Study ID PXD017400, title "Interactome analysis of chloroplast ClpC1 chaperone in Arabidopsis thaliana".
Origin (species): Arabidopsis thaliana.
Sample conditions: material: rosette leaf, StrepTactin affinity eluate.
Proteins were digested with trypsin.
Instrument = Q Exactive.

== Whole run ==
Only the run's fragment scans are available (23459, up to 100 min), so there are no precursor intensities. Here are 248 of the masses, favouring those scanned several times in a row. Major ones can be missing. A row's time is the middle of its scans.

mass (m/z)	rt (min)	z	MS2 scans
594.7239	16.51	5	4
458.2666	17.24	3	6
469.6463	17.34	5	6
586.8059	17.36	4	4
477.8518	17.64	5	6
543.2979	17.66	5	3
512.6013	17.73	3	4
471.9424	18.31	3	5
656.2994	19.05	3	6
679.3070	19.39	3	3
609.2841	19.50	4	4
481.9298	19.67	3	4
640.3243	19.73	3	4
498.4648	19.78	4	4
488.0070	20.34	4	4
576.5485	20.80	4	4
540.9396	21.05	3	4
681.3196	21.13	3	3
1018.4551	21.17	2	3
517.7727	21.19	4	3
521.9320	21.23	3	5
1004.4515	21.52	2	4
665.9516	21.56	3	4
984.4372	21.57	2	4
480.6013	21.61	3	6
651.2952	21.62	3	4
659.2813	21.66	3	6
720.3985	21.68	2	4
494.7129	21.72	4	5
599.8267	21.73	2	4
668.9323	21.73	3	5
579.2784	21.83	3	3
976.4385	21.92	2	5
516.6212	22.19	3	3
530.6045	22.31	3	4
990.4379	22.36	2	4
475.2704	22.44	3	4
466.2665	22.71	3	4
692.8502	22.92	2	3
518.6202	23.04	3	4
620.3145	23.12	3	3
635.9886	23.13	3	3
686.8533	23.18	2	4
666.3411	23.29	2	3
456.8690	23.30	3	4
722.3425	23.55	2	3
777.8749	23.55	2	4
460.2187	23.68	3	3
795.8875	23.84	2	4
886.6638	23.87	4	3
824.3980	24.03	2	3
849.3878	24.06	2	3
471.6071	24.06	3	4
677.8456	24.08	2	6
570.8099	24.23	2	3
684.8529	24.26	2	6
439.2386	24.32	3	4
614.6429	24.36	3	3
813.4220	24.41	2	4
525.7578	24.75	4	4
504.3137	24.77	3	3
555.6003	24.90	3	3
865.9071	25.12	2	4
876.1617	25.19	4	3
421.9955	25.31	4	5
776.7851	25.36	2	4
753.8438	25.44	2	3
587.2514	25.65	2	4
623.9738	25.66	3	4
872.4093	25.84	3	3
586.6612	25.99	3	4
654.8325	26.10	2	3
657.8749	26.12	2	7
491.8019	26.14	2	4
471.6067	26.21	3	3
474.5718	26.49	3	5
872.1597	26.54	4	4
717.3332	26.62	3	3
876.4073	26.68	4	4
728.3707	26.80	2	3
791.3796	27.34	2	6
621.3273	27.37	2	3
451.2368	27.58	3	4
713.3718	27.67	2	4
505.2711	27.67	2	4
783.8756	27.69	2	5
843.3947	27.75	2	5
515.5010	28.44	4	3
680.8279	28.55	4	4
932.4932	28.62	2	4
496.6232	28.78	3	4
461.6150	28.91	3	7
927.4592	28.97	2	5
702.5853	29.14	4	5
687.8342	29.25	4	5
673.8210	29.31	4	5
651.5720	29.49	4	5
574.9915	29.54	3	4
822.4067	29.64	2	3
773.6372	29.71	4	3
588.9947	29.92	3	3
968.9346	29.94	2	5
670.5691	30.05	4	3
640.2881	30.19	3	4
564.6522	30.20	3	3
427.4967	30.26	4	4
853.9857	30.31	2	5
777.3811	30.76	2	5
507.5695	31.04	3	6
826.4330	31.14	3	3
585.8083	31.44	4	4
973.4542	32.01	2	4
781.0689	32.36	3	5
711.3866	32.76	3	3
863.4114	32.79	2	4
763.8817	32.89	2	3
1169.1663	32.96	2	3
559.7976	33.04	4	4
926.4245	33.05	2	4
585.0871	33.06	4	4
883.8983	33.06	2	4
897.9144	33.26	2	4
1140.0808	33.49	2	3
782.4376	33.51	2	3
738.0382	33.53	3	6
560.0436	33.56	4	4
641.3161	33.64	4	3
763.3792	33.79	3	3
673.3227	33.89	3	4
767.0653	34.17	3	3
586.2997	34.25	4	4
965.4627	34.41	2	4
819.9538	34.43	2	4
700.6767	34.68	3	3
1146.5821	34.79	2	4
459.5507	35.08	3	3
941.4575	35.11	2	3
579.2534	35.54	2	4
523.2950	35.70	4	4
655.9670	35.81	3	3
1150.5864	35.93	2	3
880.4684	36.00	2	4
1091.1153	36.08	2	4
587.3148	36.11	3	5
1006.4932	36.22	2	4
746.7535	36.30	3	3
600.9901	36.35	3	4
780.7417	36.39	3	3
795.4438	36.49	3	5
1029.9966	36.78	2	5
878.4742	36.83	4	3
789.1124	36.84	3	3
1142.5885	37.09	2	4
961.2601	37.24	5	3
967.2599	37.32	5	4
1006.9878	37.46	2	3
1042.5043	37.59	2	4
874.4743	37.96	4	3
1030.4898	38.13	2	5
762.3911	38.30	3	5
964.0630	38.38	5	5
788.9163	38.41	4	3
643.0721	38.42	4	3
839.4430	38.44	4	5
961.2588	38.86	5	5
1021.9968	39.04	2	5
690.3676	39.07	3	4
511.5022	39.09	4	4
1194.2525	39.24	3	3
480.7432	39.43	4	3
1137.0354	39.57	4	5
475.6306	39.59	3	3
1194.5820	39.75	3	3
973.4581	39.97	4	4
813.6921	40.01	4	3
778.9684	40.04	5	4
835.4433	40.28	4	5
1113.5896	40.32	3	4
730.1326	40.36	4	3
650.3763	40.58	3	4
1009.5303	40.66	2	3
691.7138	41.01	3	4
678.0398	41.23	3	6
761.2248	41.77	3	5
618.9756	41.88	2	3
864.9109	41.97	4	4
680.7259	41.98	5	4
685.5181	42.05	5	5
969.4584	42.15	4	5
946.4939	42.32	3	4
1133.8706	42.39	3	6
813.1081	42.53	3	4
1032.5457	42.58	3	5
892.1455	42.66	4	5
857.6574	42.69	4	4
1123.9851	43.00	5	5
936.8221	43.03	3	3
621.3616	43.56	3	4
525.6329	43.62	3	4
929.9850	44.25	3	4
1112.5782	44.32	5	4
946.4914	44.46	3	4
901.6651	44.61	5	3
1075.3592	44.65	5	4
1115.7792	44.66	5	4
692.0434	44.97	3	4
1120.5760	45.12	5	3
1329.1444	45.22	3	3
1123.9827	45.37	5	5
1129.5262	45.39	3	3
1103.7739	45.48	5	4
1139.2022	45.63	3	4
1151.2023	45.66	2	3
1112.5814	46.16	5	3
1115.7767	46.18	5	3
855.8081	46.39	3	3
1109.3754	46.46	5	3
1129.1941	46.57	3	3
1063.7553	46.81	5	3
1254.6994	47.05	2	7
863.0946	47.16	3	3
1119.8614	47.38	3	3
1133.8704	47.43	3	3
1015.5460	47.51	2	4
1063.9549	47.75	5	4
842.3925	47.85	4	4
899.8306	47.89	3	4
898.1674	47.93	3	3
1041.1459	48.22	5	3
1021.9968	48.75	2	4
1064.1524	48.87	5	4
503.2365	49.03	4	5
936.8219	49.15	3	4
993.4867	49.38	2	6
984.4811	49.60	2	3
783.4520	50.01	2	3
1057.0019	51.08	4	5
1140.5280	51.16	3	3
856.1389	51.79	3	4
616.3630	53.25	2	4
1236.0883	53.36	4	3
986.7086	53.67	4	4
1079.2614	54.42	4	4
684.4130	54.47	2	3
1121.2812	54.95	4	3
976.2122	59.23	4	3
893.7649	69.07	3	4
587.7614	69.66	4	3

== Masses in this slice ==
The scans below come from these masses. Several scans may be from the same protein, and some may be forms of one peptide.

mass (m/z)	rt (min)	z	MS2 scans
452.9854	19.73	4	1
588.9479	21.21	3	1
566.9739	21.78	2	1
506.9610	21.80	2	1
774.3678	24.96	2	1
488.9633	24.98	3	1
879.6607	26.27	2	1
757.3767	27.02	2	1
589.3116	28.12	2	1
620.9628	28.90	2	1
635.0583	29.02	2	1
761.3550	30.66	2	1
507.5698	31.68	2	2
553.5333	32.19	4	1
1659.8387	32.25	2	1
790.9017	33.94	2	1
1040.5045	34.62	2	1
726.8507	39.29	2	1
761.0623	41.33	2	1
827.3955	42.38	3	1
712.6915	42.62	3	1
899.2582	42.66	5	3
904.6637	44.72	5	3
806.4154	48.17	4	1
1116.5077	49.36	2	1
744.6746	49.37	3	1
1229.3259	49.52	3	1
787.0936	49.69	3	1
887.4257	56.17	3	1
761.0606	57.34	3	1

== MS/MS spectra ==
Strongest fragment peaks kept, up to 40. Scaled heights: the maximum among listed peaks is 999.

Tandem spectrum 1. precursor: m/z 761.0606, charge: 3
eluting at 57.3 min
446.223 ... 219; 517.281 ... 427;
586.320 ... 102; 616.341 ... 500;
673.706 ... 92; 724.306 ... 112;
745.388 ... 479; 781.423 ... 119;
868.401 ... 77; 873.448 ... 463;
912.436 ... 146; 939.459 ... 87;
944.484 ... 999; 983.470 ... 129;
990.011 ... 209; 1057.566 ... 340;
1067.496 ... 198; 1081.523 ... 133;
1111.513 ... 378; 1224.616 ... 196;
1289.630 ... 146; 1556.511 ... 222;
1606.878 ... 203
Ions assigned: 517.281 is y5; 616.341 is y6; 745.388 is y7; 873.448 is y8; 944.484 is y9; 1057.566 is y10; 912.436 is b9; 983.470 is b10; 1111.513 is b12; 1224.616 is b13; 724.306 is b7-H2O
Possible identities: {"STLTDSLVAAAGIIAQEVAGDVR plus an aluminium ion in place of three protons (+23.958 Da), site not determined": 0.40, "other": 0.60}
From: Elongation factor 2 (LOS1, Q9ASR1), if the peptide is right

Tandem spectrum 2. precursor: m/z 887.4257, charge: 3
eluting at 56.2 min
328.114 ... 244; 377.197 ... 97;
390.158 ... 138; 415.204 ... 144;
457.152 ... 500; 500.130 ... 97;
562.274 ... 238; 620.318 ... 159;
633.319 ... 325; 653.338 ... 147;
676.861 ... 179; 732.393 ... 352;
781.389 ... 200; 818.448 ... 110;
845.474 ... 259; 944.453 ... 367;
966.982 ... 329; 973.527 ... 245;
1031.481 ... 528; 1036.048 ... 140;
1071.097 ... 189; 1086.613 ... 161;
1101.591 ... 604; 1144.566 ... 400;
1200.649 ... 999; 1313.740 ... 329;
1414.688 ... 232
Ions assigned: 562.274 is y4; 633.319 is y5; 732.393 is y6; 845.474 is y7; 973.527 is y8; 1101.591 is y9; 1200.649 is y10; 1313.740 is y11; 966.982 is y16^2; 328.114 is b3; 457.152 is b4
Possible identities: {"(-17.03)-QSEEASIDDLM(+15.99)ELVQQIVAFHMK": 0.99}
From: 26S proteasome non-ATPase regulatory subunit 2 homolog A (RPN1A, Q9SIV2)

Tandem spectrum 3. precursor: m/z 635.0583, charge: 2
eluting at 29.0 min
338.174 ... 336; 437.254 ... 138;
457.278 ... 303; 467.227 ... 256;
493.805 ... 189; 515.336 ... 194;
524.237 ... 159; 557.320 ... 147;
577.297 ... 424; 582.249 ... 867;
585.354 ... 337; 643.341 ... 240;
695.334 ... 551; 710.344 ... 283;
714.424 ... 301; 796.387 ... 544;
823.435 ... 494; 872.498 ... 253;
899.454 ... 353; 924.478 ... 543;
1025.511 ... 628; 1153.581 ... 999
Ions assigned: no assignments
Possible identities: no peptide assigned

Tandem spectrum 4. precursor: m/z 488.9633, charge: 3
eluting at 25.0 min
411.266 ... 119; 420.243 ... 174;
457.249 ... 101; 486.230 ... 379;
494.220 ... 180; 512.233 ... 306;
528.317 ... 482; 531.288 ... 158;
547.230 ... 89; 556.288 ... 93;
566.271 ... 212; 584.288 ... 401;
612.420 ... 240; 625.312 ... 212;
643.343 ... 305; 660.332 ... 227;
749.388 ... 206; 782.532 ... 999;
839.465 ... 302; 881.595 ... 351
Ions assigned: 612.420 is y5; 782.532 is y7; 881.595 is y8; 584.288 is b5; 566.271 is b5-H2O; 556.288 is a5
Possible identities: {"HSPYVVGLLRPVK": 0.90}
From: Conserved oligomeric Golgi complex subunit 2 (COG2, F4JRR1)

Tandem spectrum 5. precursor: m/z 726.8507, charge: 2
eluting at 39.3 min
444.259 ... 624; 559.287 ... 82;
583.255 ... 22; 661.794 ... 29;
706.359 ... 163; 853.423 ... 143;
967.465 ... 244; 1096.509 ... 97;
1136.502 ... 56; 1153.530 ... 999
Ions assigned: 444.259 is y4; 559.287 is y5; 706.359 is y6; 853.423 is y7; 967.465 is y8; 1096.509 is y9; 1153.530 is y10; 1136.502 is y10-NH3; 661.794 is y11-NH3^2; 583.255 is b5-NH3
Possible identities: {"LWGENFFDPATR": 0.99}
From: Elongation factor 2 (LOS1, Q9ASR1)

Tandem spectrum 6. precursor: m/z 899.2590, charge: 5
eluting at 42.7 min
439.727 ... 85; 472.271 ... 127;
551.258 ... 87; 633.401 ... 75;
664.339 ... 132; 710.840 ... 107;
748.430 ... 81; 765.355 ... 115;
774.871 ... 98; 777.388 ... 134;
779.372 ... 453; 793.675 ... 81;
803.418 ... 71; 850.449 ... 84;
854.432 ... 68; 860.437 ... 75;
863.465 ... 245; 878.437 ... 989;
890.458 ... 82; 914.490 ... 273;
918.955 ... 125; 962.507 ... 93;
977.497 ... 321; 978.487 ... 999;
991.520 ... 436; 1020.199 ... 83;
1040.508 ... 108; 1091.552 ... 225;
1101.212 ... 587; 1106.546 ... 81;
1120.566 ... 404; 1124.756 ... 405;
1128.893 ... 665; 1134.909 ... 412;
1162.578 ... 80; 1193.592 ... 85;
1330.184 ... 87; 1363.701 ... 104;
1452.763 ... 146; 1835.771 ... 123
Ions assigned: 633.401 is y5; 748.430 is y6; 863.465 is y7; 978.487 is y8; 1091.552 is y9; 1363.701 is y12; 551.258 is b5; 664.339 is b6; 779.372 is b7; 878.437 is b8; 439.727 is b8^2; 991.520 is b9; 1120.566 is b10; 710.840 is b13^2; 774.871 is b14^2; 914.490 is y8-CH4SO; 860.437 is b8-H2O; 850.449 is a8
Possible identities: {"LGEHNIDVLEGNEQFINAAKIITHPNFNGNTLDN(+0.98)DIM(+15.99)LIK": 0.85, "other": 0.15}
From: Trypsin (P00761, Sus scrofa), a common contaminant

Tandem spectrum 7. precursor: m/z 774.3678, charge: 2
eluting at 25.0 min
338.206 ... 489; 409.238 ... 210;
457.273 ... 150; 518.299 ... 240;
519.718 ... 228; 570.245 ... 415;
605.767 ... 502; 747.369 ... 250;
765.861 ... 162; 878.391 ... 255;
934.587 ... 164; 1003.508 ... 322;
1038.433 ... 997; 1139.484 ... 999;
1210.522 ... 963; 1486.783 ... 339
Ions assigned: 518.299 is y4; 747.369 is y6; 878.391 is y7; 1038.433 is y8; 519.718 is y8^2; 1139.484 is y9; 570.245 is y9^2; 1210.522 is y10; 605.767 is y10^2; 338.206 is b3; 409.238 is b4; 765.861 is prec-NH3^2
Possible identities: {"(-17.03)-QIIATC(+57.02)MNDQKDK": 0.99}
From: Elongation factor 2 (LOS1, Q9ASR1)

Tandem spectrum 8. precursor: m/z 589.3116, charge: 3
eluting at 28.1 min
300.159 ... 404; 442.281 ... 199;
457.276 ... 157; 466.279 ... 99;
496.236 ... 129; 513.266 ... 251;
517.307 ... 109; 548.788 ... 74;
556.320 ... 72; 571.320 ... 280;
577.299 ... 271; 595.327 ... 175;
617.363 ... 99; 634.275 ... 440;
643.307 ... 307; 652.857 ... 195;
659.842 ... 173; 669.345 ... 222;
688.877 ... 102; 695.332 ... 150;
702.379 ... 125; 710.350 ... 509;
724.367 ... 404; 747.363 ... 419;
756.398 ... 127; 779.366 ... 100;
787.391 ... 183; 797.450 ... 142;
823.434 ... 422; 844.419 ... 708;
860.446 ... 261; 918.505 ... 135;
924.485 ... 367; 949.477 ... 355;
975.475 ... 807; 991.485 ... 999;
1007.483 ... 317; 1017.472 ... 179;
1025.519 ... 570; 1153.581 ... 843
Ions assigned: no assignments
Possible identities: unassigned

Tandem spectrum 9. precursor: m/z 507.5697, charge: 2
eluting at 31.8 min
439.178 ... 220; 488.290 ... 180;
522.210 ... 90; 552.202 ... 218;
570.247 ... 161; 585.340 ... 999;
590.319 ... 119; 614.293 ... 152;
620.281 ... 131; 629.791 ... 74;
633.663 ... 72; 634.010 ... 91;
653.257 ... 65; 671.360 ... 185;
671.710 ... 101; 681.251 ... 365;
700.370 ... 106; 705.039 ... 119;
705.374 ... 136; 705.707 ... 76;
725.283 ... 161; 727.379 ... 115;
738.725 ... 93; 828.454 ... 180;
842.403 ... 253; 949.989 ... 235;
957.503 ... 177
Ions assigned: no assignments
Possible identities: unidentified

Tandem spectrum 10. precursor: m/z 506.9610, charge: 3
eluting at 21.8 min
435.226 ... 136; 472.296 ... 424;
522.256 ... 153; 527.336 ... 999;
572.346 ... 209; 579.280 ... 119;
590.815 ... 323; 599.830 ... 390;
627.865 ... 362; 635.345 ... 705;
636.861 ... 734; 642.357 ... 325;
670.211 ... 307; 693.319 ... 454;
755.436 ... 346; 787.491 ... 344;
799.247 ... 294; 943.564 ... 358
Ions assigned: 787.491 is y6; 943.564 is y8; 472.296 is y8^2; 572.346 is y10^2; 636.861 is y11^2; 627.865 is y11-H2O^2; 599.830 is b11-H2O^2
Possible identities: {"FVESLGVEK(+57.02)IGKR": 0.15, "FVESLGVEKIGK(+57.02)R": 0.15, "FVESLGVE(+57.02)KIGKR": 0.05, "other": 0.65}
Localization is not certain.
From: Ribulose bisphosphate carboxylase/oxygenase activase, chloroplastic (RCA, P10896), if the peptide is right

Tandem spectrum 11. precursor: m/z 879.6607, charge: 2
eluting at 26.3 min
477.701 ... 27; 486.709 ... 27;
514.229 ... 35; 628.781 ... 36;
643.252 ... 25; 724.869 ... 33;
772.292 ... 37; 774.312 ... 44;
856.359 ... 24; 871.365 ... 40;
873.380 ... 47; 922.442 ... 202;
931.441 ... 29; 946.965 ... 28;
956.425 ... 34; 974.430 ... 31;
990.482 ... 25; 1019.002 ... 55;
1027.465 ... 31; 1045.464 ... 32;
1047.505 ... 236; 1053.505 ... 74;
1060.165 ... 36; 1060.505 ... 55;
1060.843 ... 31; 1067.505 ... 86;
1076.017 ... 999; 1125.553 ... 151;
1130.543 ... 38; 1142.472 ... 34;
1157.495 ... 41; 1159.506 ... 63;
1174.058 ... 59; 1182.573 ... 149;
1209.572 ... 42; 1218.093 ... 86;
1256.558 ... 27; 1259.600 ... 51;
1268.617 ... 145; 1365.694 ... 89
Ions assigned: no assignments
Possible identities: none found

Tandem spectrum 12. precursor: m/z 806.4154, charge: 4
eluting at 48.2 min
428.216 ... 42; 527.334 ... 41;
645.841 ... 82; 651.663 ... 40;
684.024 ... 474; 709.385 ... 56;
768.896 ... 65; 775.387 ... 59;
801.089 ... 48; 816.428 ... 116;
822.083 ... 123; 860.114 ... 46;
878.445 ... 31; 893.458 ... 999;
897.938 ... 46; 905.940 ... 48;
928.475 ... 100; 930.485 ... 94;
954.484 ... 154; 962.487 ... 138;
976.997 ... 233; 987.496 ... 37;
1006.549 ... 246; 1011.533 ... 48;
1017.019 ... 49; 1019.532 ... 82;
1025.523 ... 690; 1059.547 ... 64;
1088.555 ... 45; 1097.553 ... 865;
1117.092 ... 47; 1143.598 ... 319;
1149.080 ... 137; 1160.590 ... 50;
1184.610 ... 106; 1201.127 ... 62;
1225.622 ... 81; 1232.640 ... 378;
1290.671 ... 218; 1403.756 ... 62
Ions assigned: 709.385 is y6; 893.458 is y8; 1006.549 is y9; 1143.598 is y10; 1290.671 is y11; 645.841 is y11^2; 1403.756 is y12; 905.940 is y15^2; 962.487 is y16^2; 1232.640 is y22^2; 822.083 is y22^3; 930.485 is y16-CH4SO^2; 1097.553 is b10-H2O; 428.216 is internal PASTA
Possible identities: {"VMQTWLPASTALLEM(+15.99)MIFHLPSPHTAQR": 0.45, "VMQTWLPASTALLEMM(+15.99)IFHLPSPHTAQR": 0.35, "VM(+15.99)QTWLPASTALLEMMIFHLPSPHTAQR": 0.10}
Localization is not certain.
From: Elongation factor 2 (LOS1, Q9ASR1)

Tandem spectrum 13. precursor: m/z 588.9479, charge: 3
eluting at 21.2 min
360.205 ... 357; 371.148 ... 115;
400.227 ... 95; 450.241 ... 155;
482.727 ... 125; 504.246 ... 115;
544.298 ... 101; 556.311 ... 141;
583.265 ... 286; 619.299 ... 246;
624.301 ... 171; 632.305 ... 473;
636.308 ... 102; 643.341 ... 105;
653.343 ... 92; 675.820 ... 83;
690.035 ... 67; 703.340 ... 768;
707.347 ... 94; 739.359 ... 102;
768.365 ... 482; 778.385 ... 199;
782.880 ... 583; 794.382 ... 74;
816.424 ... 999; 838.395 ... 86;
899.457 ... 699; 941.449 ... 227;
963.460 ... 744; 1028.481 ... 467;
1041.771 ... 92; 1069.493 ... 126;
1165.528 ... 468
Ions assigned: 636.308 is y5; 707.347 is y6; 778.385 is y7; 941.449 is y8; 1028.481 is y9; 1165.528 is y10; 739.359 is y13^2; 782.880 is y14^2; 624.301 is y11-NH3^2; 838.395 is y15-H2O^2
Possible identities: {"AESNVVHSYAASC(+57.02)IEK": 0.99}
From: Exportin-2 (CAS, Q9ZPY7)

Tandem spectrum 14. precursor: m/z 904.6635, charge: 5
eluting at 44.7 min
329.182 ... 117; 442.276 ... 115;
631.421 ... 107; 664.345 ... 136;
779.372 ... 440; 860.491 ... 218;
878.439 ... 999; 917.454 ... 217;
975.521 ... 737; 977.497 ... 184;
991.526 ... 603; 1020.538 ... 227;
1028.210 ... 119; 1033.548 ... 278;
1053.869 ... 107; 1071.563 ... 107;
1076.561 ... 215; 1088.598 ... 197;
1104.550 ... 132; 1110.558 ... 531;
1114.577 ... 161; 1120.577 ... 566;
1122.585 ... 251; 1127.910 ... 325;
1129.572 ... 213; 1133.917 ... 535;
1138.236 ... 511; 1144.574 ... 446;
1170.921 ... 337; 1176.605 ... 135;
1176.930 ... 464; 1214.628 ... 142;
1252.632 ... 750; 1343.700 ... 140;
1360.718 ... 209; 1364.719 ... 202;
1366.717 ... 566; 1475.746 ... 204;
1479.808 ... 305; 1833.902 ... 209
Ions assigned: 977.497 is y8; 1133.917 is y30^3; 1176.930 is y31^3; 1214.628 is y32^3; 664.345 is b6; 779.372 is b7; 878.439 is b8; 991.526 is b9; 1120.577 is b10; 1144.574 is b21-H2O^2
Possible identities: {"LGEHNIDVLEGNEQFINAAKIITHPNFNGNT(+27.99)LDNDIM(+15.99)LIK": 0.15, "LGEHNIDVLEGNEQFINAAKIIT(+27.99)HPNFNGNTLDNDIM(+15.99)LIK": 0.15, "other": 0.70}
Localization is not certain.
From: Trypsin (P00761, Sus scrofa), a common contaminant, if the peptide is right

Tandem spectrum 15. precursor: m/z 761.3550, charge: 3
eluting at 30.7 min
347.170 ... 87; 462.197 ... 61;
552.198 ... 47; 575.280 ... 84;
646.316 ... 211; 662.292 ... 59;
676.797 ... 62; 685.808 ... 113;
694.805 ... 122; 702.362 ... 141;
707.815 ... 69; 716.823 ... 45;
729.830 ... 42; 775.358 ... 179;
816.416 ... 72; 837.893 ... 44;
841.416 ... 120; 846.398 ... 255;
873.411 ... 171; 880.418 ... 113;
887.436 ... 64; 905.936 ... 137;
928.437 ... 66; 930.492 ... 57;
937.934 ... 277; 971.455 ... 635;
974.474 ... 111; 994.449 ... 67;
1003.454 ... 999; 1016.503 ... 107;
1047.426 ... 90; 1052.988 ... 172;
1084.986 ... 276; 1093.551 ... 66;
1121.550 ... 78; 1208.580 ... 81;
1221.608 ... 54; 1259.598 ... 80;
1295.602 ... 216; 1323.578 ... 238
Ions assigned: 347.170 is y3; 462.197 is y4; 575.280 is y5; 646.316 is y6; 775.358 is y7; 846.398 is y8; 1016.503 is y10; 837.893 is y15^2; 873.411 is y16^2; 937.934 is y17^2; 1003.454 is y18^2; 1084.986 is y19^2; 1323.578 is b11; 662.292 is b11^2; 841.416 is y16-CH4SO^2; 905.936 is y17-CH4SO^2; 971.455 is y18-CH4SO^2; 994.449 is y18-H2O^2; 1052.988 is y19-CH4SO^2
Possible identities: {"LYMEARPM(+15.99)EEGLAEAIDDGR": 0.99}
From: Elongation factor 2 (LOS1, Q9ASR1)

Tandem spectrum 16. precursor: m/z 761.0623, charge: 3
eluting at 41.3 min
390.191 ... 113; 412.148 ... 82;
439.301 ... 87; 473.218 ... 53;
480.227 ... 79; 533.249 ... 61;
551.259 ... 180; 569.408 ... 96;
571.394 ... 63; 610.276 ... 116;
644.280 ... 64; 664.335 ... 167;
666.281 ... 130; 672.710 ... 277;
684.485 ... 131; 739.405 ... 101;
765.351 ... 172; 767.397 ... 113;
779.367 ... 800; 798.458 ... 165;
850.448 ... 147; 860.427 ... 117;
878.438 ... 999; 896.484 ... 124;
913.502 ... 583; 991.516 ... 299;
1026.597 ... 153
Ions assigned: 779.367 is y7; 390.191 is y7^2; 878.438 is y8; 991.516 is y9; 896.484 is b8; 860.427 is y8-H2O
Possible identities: {"RITNSPVQSSYGIVM(+15.99)AADSIR": 0.60, "other": 0.40}
From: Ubiquitin carboxyl-terminal hydrolase-related protein (At5g61950, F4K529), if the peptide is right

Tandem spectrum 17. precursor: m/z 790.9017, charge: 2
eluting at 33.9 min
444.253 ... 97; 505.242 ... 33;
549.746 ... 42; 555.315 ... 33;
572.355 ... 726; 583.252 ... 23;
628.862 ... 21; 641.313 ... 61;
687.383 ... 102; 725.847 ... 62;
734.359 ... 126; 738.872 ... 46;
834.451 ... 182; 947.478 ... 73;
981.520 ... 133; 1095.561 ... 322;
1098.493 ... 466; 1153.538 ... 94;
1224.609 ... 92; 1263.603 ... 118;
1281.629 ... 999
Against scan 5, this peptide measures about 128.10 Da heavier. Shifted by that mass: that scan's y4 to 572.355 (y5 here), y5 to 687.383 (y6 here), y6 to 834.451 (y7 here), y7 to 981.520 (y8 here), y8 to 1095.561 (y9 here).
Ions assigned: 572.355 is y5; 687.383 is y6; 834.451 is y7; 981.520 is y8; 1095.561 is y9; 1224.609 is y10; 1281.629 is y11; 641.313 is y11^2; 734.359 is y12^2; 725.847 is y12-NH3^2; 583.252 is b5-NH3
Possible identities: {"LWGENFFDPATRK": 0.99}
From: Elongation factor 2 (LOS1, Q9ASR1)

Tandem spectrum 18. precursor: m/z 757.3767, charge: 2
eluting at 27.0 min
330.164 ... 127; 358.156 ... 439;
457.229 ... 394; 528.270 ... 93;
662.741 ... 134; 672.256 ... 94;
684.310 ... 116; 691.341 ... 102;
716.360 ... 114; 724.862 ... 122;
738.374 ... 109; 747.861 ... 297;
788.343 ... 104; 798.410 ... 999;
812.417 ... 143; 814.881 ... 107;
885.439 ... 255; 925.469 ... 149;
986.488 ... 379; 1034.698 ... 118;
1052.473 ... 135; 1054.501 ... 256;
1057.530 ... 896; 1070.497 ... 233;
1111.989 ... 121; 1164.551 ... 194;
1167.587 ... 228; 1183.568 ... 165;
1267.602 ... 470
Ions assigned: 798.410 is y8; 885.439 is y9; 986.488 is y10; 1057.530 is y11; 358.156 is b3; 457.229 is b4; 528.270 is b5; 716.360 is b7; 330.164 is a3
Possible identities: {"(+42.01)-SDLVATSPSPSSAPR": 0.90}
From: Conserved oligomeric Golgi complex subunit 2 (COG2, F4JRR1)

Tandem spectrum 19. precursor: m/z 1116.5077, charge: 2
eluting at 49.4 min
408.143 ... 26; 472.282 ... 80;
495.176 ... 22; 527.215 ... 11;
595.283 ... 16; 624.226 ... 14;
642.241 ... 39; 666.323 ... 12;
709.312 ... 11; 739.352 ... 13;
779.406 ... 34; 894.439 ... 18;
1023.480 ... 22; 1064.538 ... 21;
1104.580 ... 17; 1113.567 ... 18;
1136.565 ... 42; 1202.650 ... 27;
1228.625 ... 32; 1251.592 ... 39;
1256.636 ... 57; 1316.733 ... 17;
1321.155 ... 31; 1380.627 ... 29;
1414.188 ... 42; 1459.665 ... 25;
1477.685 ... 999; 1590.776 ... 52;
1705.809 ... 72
Ions assigned: 595.283 is y4; 666.323 is y5; 779.406 is y6; 894.439 is y7; 1023.480 is y8; 1136.565 is y9; 1251.592 is y10; 1380.627 is y11; 1477.685 is y12; 739.352 is y12^2; 1590.776 is y13; 1705.809 is y14; 527.215 is b4; 642.241 is b5; 1459.665 is y12-H2O; 624.226 is b5-H2O; 408.143 is internal YED; 495.176 is internal SYED
Possible identities: {"FSYEDIPEDLEDLAQEYR": 0.99}
From: Elongation factor G, chloroplastic (CPEFG, Q9SI75)

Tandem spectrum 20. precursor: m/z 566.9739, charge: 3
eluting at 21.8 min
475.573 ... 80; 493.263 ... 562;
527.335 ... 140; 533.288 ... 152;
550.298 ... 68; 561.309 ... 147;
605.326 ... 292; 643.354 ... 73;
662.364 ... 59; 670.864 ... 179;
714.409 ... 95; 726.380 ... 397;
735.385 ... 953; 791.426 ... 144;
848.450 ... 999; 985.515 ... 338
Ions assigned: 605.326 is y5; 791.426 is y7; 848.450 is y8; 985.515 is y9; 493.263 is y9^2; 670.864 is y12^2; 735.385 is y13^2; 533.288 is y14^3; 714.409 is b6; 726.380 is y13-H2O^2
Possible identities: {"TKEELLHGSVSEITR": 0.90}
From: Conserved oligomeric Golgi complex subunit 2 (COG2, F4JRR1)

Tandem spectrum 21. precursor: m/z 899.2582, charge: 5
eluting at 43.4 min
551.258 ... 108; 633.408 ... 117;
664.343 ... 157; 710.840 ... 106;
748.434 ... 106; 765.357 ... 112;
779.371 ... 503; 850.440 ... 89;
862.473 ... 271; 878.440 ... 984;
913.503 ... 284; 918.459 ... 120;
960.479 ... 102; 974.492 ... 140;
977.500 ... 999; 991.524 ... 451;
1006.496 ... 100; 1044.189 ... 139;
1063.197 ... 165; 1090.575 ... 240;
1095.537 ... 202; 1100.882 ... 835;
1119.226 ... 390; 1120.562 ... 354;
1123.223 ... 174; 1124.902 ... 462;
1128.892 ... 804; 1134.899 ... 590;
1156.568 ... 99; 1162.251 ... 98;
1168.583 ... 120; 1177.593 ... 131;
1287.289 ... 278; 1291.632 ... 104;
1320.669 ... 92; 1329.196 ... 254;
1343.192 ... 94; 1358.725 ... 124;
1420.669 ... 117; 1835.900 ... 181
Same precursor as scan 6. A modification may sit on another residue here, which would move the fragments between the two sites. Shared peaks include scan 6's b6, b7, b8, b9, b10, b13^2, y5 and y6.
Ions assigned: 633.408 is y5; 748.434 is y6; 862.473 is y7; 977.500 is y8; 1090.575 is y9; 1835.900 is y16; 918.459 is y16^2; 1124.902 is y30^3; 551.258 is b5; 664.343 is b6; 779.371 is b7; 878.440 is b8; 991.524 is b9; 1120.562 is b10; 1177.593 is b11; 1291.632 is b12; 1420.669 is b13; 710.840 is b13^2; 1329.196 is b24^2; 1044.189 is b28^3; 1063.197 is b29^3; 1134.899 is b31^3; 1287.289 is b35^3; 913.503 is y8-CH4SO; 960.479 is y8-NH3; 974.492 is b9-NH3; 1320.669 is b24-NH3^2; 850.440 is a8
Possible identities: {"LGEHNIDVLEGNEQFINAAKIITHPNFN(+0.98)GNTLDNDIM(+15.99)LIK": 0.55, "LGEHNIDVLEGNEQFINAAKIITHPN(+0.98)FNGNTLDNDIM(+15.99)LIK": 0.25, "LGEHNIDVLEGNEQFINAAKIITHPNFNGN(+0.98)TLDNDIM(+15.99)LIK": 0.10}
Localization is not certain.
From: Trypsin (P00761, Sus scrofa), a common contaminant

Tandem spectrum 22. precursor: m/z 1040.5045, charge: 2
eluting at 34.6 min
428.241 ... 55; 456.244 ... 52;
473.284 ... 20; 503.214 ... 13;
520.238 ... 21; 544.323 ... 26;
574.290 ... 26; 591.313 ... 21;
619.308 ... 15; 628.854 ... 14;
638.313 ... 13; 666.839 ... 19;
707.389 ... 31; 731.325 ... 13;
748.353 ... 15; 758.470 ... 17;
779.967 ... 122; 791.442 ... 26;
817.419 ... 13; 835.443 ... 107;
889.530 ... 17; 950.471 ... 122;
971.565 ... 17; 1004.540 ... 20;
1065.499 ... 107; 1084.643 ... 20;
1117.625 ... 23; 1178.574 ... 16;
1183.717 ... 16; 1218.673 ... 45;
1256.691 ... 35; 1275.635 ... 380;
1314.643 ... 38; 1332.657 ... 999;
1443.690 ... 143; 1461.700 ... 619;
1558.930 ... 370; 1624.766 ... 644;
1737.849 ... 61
Ions assigned: 473.284 is y4; 544.323 is y5; 707.389 is y6; 835.443 is y7; 950.471 is y8; 1065.499 is y9; 1178.574 is y10; 1275.635 is y11; 1332.657 is y12; 1461.700 is y13; 1624.766 is y14; 1737.849 is y15; 456.244 is b4; 619.308 is b5; 748.353 is b6; 1314.643 is y12-H2O; 1443.690 is y13-H2O; 731.325 is b6-NH3; 591.313 is a5; 520.238 is internal ENLY
Possible identities: {"VENLYEGPLDDQYANAIR": 0.99}
From: Elongation factor 2 (LOS1, Q9ASR1)

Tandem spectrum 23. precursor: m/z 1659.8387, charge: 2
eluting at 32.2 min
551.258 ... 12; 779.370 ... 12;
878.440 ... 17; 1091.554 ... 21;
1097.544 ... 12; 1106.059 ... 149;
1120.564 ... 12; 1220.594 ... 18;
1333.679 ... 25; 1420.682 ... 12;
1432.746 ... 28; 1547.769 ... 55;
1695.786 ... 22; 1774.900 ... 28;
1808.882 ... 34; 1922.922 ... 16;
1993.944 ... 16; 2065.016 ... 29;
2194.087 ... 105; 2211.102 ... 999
Relative to scan 6, this peptide measures about 1173.60 Da lighter. The peaks in common include scan 6's b5, b7, b8 and b10.
Ions assigned: 551.258 is b5; 779.370 is b7; 878.440 is b8; 1120.564 is b10; 1420.682 is b13; 1695.786 is b15; 1808.882 is b16; 1922.922 is b17; 1993.944 is b18; 2065.016 is b19; 1091.554 is y20-NH3^2
Possible identities: {"LGEHNIDVLEGNEQFINAAKIITHPNFNGN": 0.90}
From: Trypsin (P00761, Sus scrofa), a common contaminant

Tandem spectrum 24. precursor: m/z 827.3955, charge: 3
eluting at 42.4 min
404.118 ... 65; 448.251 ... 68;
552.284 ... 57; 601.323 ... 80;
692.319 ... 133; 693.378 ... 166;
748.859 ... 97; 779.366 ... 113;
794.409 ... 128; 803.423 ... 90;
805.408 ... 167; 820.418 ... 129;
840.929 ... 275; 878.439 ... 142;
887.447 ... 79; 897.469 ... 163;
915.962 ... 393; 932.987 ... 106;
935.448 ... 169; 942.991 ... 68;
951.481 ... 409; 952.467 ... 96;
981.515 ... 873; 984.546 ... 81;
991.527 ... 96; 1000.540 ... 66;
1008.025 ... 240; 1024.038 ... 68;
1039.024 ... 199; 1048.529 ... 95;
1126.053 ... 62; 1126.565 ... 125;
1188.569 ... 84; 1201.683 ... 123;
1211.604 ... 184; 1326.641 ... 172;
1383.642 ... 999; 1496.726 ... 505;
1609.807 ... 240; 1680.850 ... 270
Ions assigned: 448.251 is y4; 692.319 is y6; 820.418 is y7; 935.448 is y8; 1048.529 is y9; 1211.604 is y10; 1383.642 is y12; 1496.726 is y13; 748.859 is y13^2; 1609.807 is y14; 805.408 is y14^2; 1680.850 is y15; 840.929 is y15^2; 897.469 is y16^2; 932.987 is y17^2; 981.515 is y18^2; 1039.024 is y19^2; 1126.053 is y20^2; 1126.565 is y20^2 M+1
Possible identities: {"NDC(+71.04)DPALALLGDYIDKEDSSVR": 0.90}
From: 26S proteasome non-ATPase regulatory subunit 2 homolog A (RPN1A, Q9SIV2)

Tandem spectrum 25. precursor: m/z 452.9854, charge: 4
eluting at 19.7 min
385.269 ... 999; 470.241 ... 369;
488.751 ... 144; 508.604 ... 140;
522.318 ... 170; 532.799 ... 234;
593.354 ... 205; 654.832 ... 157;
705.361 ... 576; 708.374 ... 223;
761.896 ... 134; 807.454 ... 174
Ions assigned: 522.318 is y4; 593.354 is y5; 708.374 is y6; 807.454 is y7; 532.799 is y9^2; 654.832 is y11^2; 705.361 is y12^2; 761.896 is y13^2
Possible identities: {"NATLTN(+0.98)EKEVDAHPIR": 0.80, "NATLTN(+0.98)EKEVDAHPLR": 0.15}
The sequence fits with Ile and with Leu.
From: Elongation factor 2 (LOS1, Q9ASR1)

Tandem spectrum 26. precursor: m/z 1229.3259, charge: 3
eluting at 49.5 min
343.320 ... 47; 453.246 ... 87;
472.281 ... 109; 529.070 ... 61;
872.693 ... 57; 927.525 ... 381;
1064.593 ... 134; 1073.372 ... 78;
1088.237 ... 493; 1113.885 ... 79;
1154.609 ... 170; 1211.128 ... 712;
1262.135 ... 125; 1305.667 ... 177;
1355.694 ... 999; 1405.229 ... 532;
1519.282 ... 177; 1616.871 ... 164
Ions assigned: 927.525 is y8; 1064.593 is y9; 1211.128 is y21^2; 1355.694 is y24^2; 1405.229 is y25^2; 453.246 is internal PQNL
Possible identities: {"LIPTPQNLVTSTPLTTTYESFFGLHPLSQVLDR": 0.60, "other": 0.40}
From: DNA-directed RNA polymerase subunit beta (rpoB, P50546), if the peptide is right

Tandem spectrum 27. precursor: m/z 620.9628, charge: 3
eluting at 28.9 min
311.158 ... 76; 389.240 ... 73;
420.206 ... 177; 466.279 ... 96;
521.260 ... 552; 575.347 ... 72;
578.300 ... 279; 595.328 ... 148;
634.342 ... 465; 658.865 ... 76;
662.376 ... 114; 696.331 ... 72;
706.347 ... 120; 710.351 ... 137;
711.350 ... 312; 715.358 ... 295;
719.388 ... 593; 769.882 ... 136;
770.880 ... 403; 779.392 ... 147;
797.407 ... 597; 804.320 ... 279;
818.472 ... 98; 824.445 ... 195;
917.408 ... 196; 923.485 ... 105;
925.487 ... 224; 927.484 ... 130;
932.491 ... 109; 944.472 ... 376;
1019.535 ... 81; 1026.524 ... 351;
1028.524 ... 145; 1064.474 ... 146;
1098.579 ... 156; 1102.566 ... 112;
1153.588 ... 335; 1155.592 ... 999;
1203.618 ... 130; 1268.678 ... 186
Ions assigned: 420.206 is y4; 521.260 is y5; 634.342 is y6; 797.407 is y7; 944.472 is y8; 804.320 is b7; 917.408 is b8; 1064.474 is b9; 779.392 is y7-H2O
Possible identities: {"MKEGQN(+0.98)DIFYITGESK": 0.80, "MKEGQ(+0.98)NDIFYITGESK": 0.05}
Localization is not certain.
From: Heat shock protein 90-2 (HSP90-2, P55737) (or a close relative)

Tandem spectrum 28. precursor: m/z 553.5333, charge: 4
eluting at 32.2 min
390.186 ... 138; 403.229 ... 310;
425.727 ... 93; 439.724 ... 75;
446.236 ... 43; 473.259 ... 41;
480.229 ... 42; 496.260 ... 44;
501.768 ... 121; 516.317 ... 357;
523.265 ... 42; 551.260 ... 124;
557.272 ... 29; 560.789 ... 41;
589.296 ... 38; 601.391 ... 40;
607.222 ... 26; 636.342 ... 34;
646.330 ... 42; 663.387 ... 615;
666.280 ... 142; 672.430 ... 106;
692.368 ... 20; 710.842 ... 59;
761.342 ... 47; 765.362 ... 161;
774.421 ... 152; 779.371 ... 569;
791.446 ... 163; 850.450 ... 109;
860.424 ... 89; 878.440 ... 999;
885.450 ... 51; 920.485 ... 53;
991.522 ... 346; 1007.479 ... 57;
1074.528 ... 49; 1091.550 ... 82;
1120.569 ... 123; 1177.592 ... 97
Against scan 23, this peptide measures about 1107.56 Da lighter. Shared peaks include that scan's b5, b7, b8 and b10.
Ions assigned: 403.229 is y4; 516.317 is y5; 663.387 is y6; 791.446 is y7; 920.485 is y8; 1091.550 is y10; 551.260 is b5; 779.371 is b7; 390.186 is b7^2; 878.440 is b8; 439.724 is b8^2; 991.522 is b9; 496.260 is b9^2; 1120.569 is b10; 560.789 is b10^2; 1177.592 is b11; 589.296 is b11^2; 646.330 is b12^2; 710.842 is b13^2; 774.421 is y7-NH3; 1074.528 is y10-NH3; 860.424 is b8-H2O; 523.265 is a5; 850.450 is a8
Possible identities: {"LGEHNIDVLEGNEQFINAAK": 0.99}
From: Trypsin (P00761, Sus scrofa), a common contaminant

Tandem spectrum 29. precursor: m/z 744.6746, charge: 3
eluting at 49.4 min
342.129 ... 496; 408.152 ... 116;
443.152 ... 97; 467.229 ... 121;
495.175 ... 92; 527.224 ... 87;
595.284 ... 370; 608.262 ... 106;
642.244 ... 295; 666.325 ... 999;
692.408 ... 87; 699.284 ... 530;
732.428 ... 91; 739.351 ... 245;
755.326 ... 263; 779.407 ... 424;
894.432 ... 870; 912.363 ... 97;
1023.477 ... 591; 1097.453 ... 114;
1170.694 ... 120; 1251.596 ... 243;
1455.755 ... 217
Same neutral mass as scan 19, at another charge and at about the same time. Shared peaks include that scan's b5, y4, y5, y6, y7, y8, y10 and y12^2.
Ions assigned: 467.229 is y3; 595.284 is y4; 666.325 is y5; 779.407 is y6; 894.432 is y7; 1023.477 is y8; 1251.596 is y10; 739.351 is y12^2; 527.224 is b4; 642.244 is b5; 755.326 is b6; 342.129 is internal PED; 495.175 is internal SYED; 699.284 is internal PEDLED
Possible identities: {"FSYEDIPEDLEDLAQEYR": 0.99}
From: Elongation factor G, chloroplastic (CPEFG, Q9SI75)

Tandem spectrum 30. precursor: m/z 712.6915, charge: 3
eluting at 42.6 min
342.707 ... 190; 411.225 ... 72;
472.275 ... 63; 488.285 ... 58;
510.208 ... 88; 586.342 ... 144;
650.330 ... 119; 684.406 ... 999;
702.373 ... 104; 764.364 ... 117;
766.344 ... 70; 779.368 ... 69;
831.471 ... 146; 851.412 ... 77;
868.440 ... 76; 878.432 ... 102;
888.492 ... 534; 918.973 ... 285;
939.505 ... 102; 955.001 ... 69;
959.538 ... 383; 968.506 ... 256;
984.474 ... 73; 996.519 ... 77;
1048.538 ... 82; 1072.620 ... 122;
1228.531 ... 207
Ions assigned: 488.285 is y4; 684.406 is y6; 342.707 is y6^2; 831.471 is y7; 888.492 is y8; 959.538 is y9; 1072.620 is y10; 586.342 is y11^2; 411.225 is internal PVVD
Possible identities: {"GLEEC(+57.02)MSTGVLAGFPVVDVR": 0.90}
From: Elongation factor G, chloroplastic (CPEFG, Q9SI75)

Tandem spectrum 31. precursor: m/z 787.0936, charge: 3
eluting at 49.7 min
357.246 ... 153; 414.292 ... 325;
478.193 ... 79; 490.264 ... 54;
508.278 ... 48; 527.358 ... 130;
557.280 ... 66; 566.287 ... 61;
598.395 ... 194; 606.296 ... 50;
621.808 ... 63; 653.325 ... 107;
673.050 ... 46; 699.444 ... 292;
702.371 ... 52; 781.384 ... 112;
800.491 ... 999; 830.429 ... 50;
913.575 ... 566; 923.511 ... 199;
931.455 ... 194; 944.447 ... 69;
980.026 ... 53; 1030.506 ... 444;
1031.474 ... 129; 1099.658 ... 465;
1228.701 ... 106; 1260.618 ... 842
Ions assigned: 357.246 is y3; 527.358 is y5; 598.395 is y6; 699.444 is y7; 800.491 is y8; 913.575 is y9; 1099.658 is y10; 1228.701 is y11; 478.193 is b4; 606.296 is b5; 931.455 is b8; 566.287 is b10^2; 1260.618 is b11; 557.280 is b10-H2O^2; 621.808 is b11-H2O^2
Possible identities: {"SDQFKPLDVTEWLTTALGPLK": 0.99}
From: Alanine--tRNA ligase (ALATS, P36428)

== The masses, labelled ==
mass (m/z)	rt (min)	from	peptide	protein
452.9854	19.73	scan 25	NATLTN(+0.98)EKEVDAHPIR (I or L uncertain)	LOS1
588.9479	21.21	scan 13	AESNVVHSYAASC(+57.02)IEK	CAS
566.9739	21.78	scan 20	TKEELLHGSVSEITR	COG2
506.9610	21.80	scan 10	FVESLGVEK(+57.02)IGKR (only a guess)	RCA, if the peptide is right
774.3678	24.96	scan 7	(-17.03)-QIIATC(+57.02)MNDQKDK	LOS1
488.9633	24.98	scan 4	HSPYVVGLLRPVK	COG2
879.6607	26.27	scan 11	unknown	-
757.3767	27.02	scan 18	(+42.01)-SDLVATSPSPSSAPR	COG2
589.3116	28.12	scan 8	unknown	-
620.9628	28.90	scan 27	MKEGQN(+0.98)DIFYITGESK (site uncertain)	HSP90-2 (or a close relative)
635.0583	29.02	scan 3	unknown	-
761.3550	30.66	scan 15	LYMEARPM(+15.99)EEGLAEAIDDGR	LOS1
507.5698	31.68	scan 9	unknown	-
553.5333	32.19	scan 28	LGEHNIDVLEGNEQFINAAK	Trypsin (P00761) of Sus scrofa, a contaminant
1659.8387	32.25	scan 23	LGEHNIDVLEGNEQFINAAKIITHPNFNGN	Trypsin (P00761) of Sus scrofa, a contaminant
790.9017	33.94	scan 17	LWGENFFDPATRK	LOS1
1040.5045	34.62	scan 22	VENLYEGPLDDQYANAIR	LOS1
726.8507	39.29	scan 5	LWGENFFDPATR	LOS1
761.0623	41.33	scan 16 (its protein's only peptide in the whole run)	RITNSPVQSSYGIVM(+15.99)AADSIR (uncertain)	Ubiquitin carboxyl-terminal hydrolase-related protein (F4K529), if the peptide is right (rests on one peptide)
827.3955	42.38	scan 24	NDC(+71.04)DPALALLGDYIDKEDSSVR	RPN1A
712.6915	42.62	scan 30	GLEEC(+57.02)MSTGVLAGFPVVDVR	CPEFG
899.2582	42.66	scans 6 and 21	LGEHNIDVLEGNEQFINAAKIITHPNFNGNTLDN(+0.98)DIM(+15.99)LIK	Trypsin (P00761) of Sus scrofa, a contaminant
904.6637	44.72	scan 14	LGEHNIDVLEGNEQFINAAKIITHPNFNGNT(+27.99)LDNDIM(+15.99)LIK (only a guess)	Trypsin (P00761) of Sus scrofa, a contaminant, if the peptide is right
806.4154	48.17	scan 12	VMQTWLPASTALLEM(+15.99)MIFHLPSPHTAQR (site uncertain)	LOS1
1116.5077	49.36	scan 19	FSYEDIPEDLEDLAQEYR	CPEFG
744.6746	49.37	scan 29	FSYEDIPEDLEDLAQEYR	CPEFG
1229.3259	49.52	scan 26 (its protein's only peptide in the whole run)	LIPTPQNLVTSTPLTTTYESFFGLHPLSQVLDR (uncertain)	rpoB, if the peptide is right (rests on one peptide)
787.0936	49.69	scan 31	SDQFKPLDVTEWLTTALGPLK	ALATS
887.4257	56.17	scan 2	(-17.03)-QSEEASIDDLM(+15.99)ELVQQIVAFHMK	RPN1A
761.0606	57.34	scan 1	STLTDSLVAAAGIIAQEVAGDVR with an aluminium ion in place of three protons (+23.958 Da) (unlocalised) (only a guess)	LOS1, if the peptide is right

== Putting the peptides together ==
- Scans 2 and 24: 2 peptides of 26S proteasome non-ATPase regulatory subunit 2 homolog A (RPN1A, Q9SIV2). These scans cover residues 170-192 and 462-483 of its 891 residues.
- Scans 4, 18 and 20: 3 peptides of Conserved oligomeric Golgi complex subunit 2 (COG2, F4JRR1). These scans cover residues 2-16, 620-632 and 648-662 of its 756 residues.
- Scans 5, 7, 12, 15, 17, 22 and 25: 7 peptides of Elongation factor 2 (LOS1, Q9ASR1). These scans cover residues 244-256, 281-293, 321-348, 351-368, 464-479 and 587-606 of its 843 residues. Scan 1 may belong here too.
- Scans 6, 21, 23 and 28: 3 peptides of Trypsin (P00761, Sus scrofa), a common contaminant. These scans cover residues 58-97 of its 231 residues. Scan 14 may belong here too.
- Scans 19, 29 and 30: 2 peptides of Elongation factor G, chloroplastic (CPEFG, Q9SI75). These scans cover residues 281-298 and 631-650 of its 783 residues.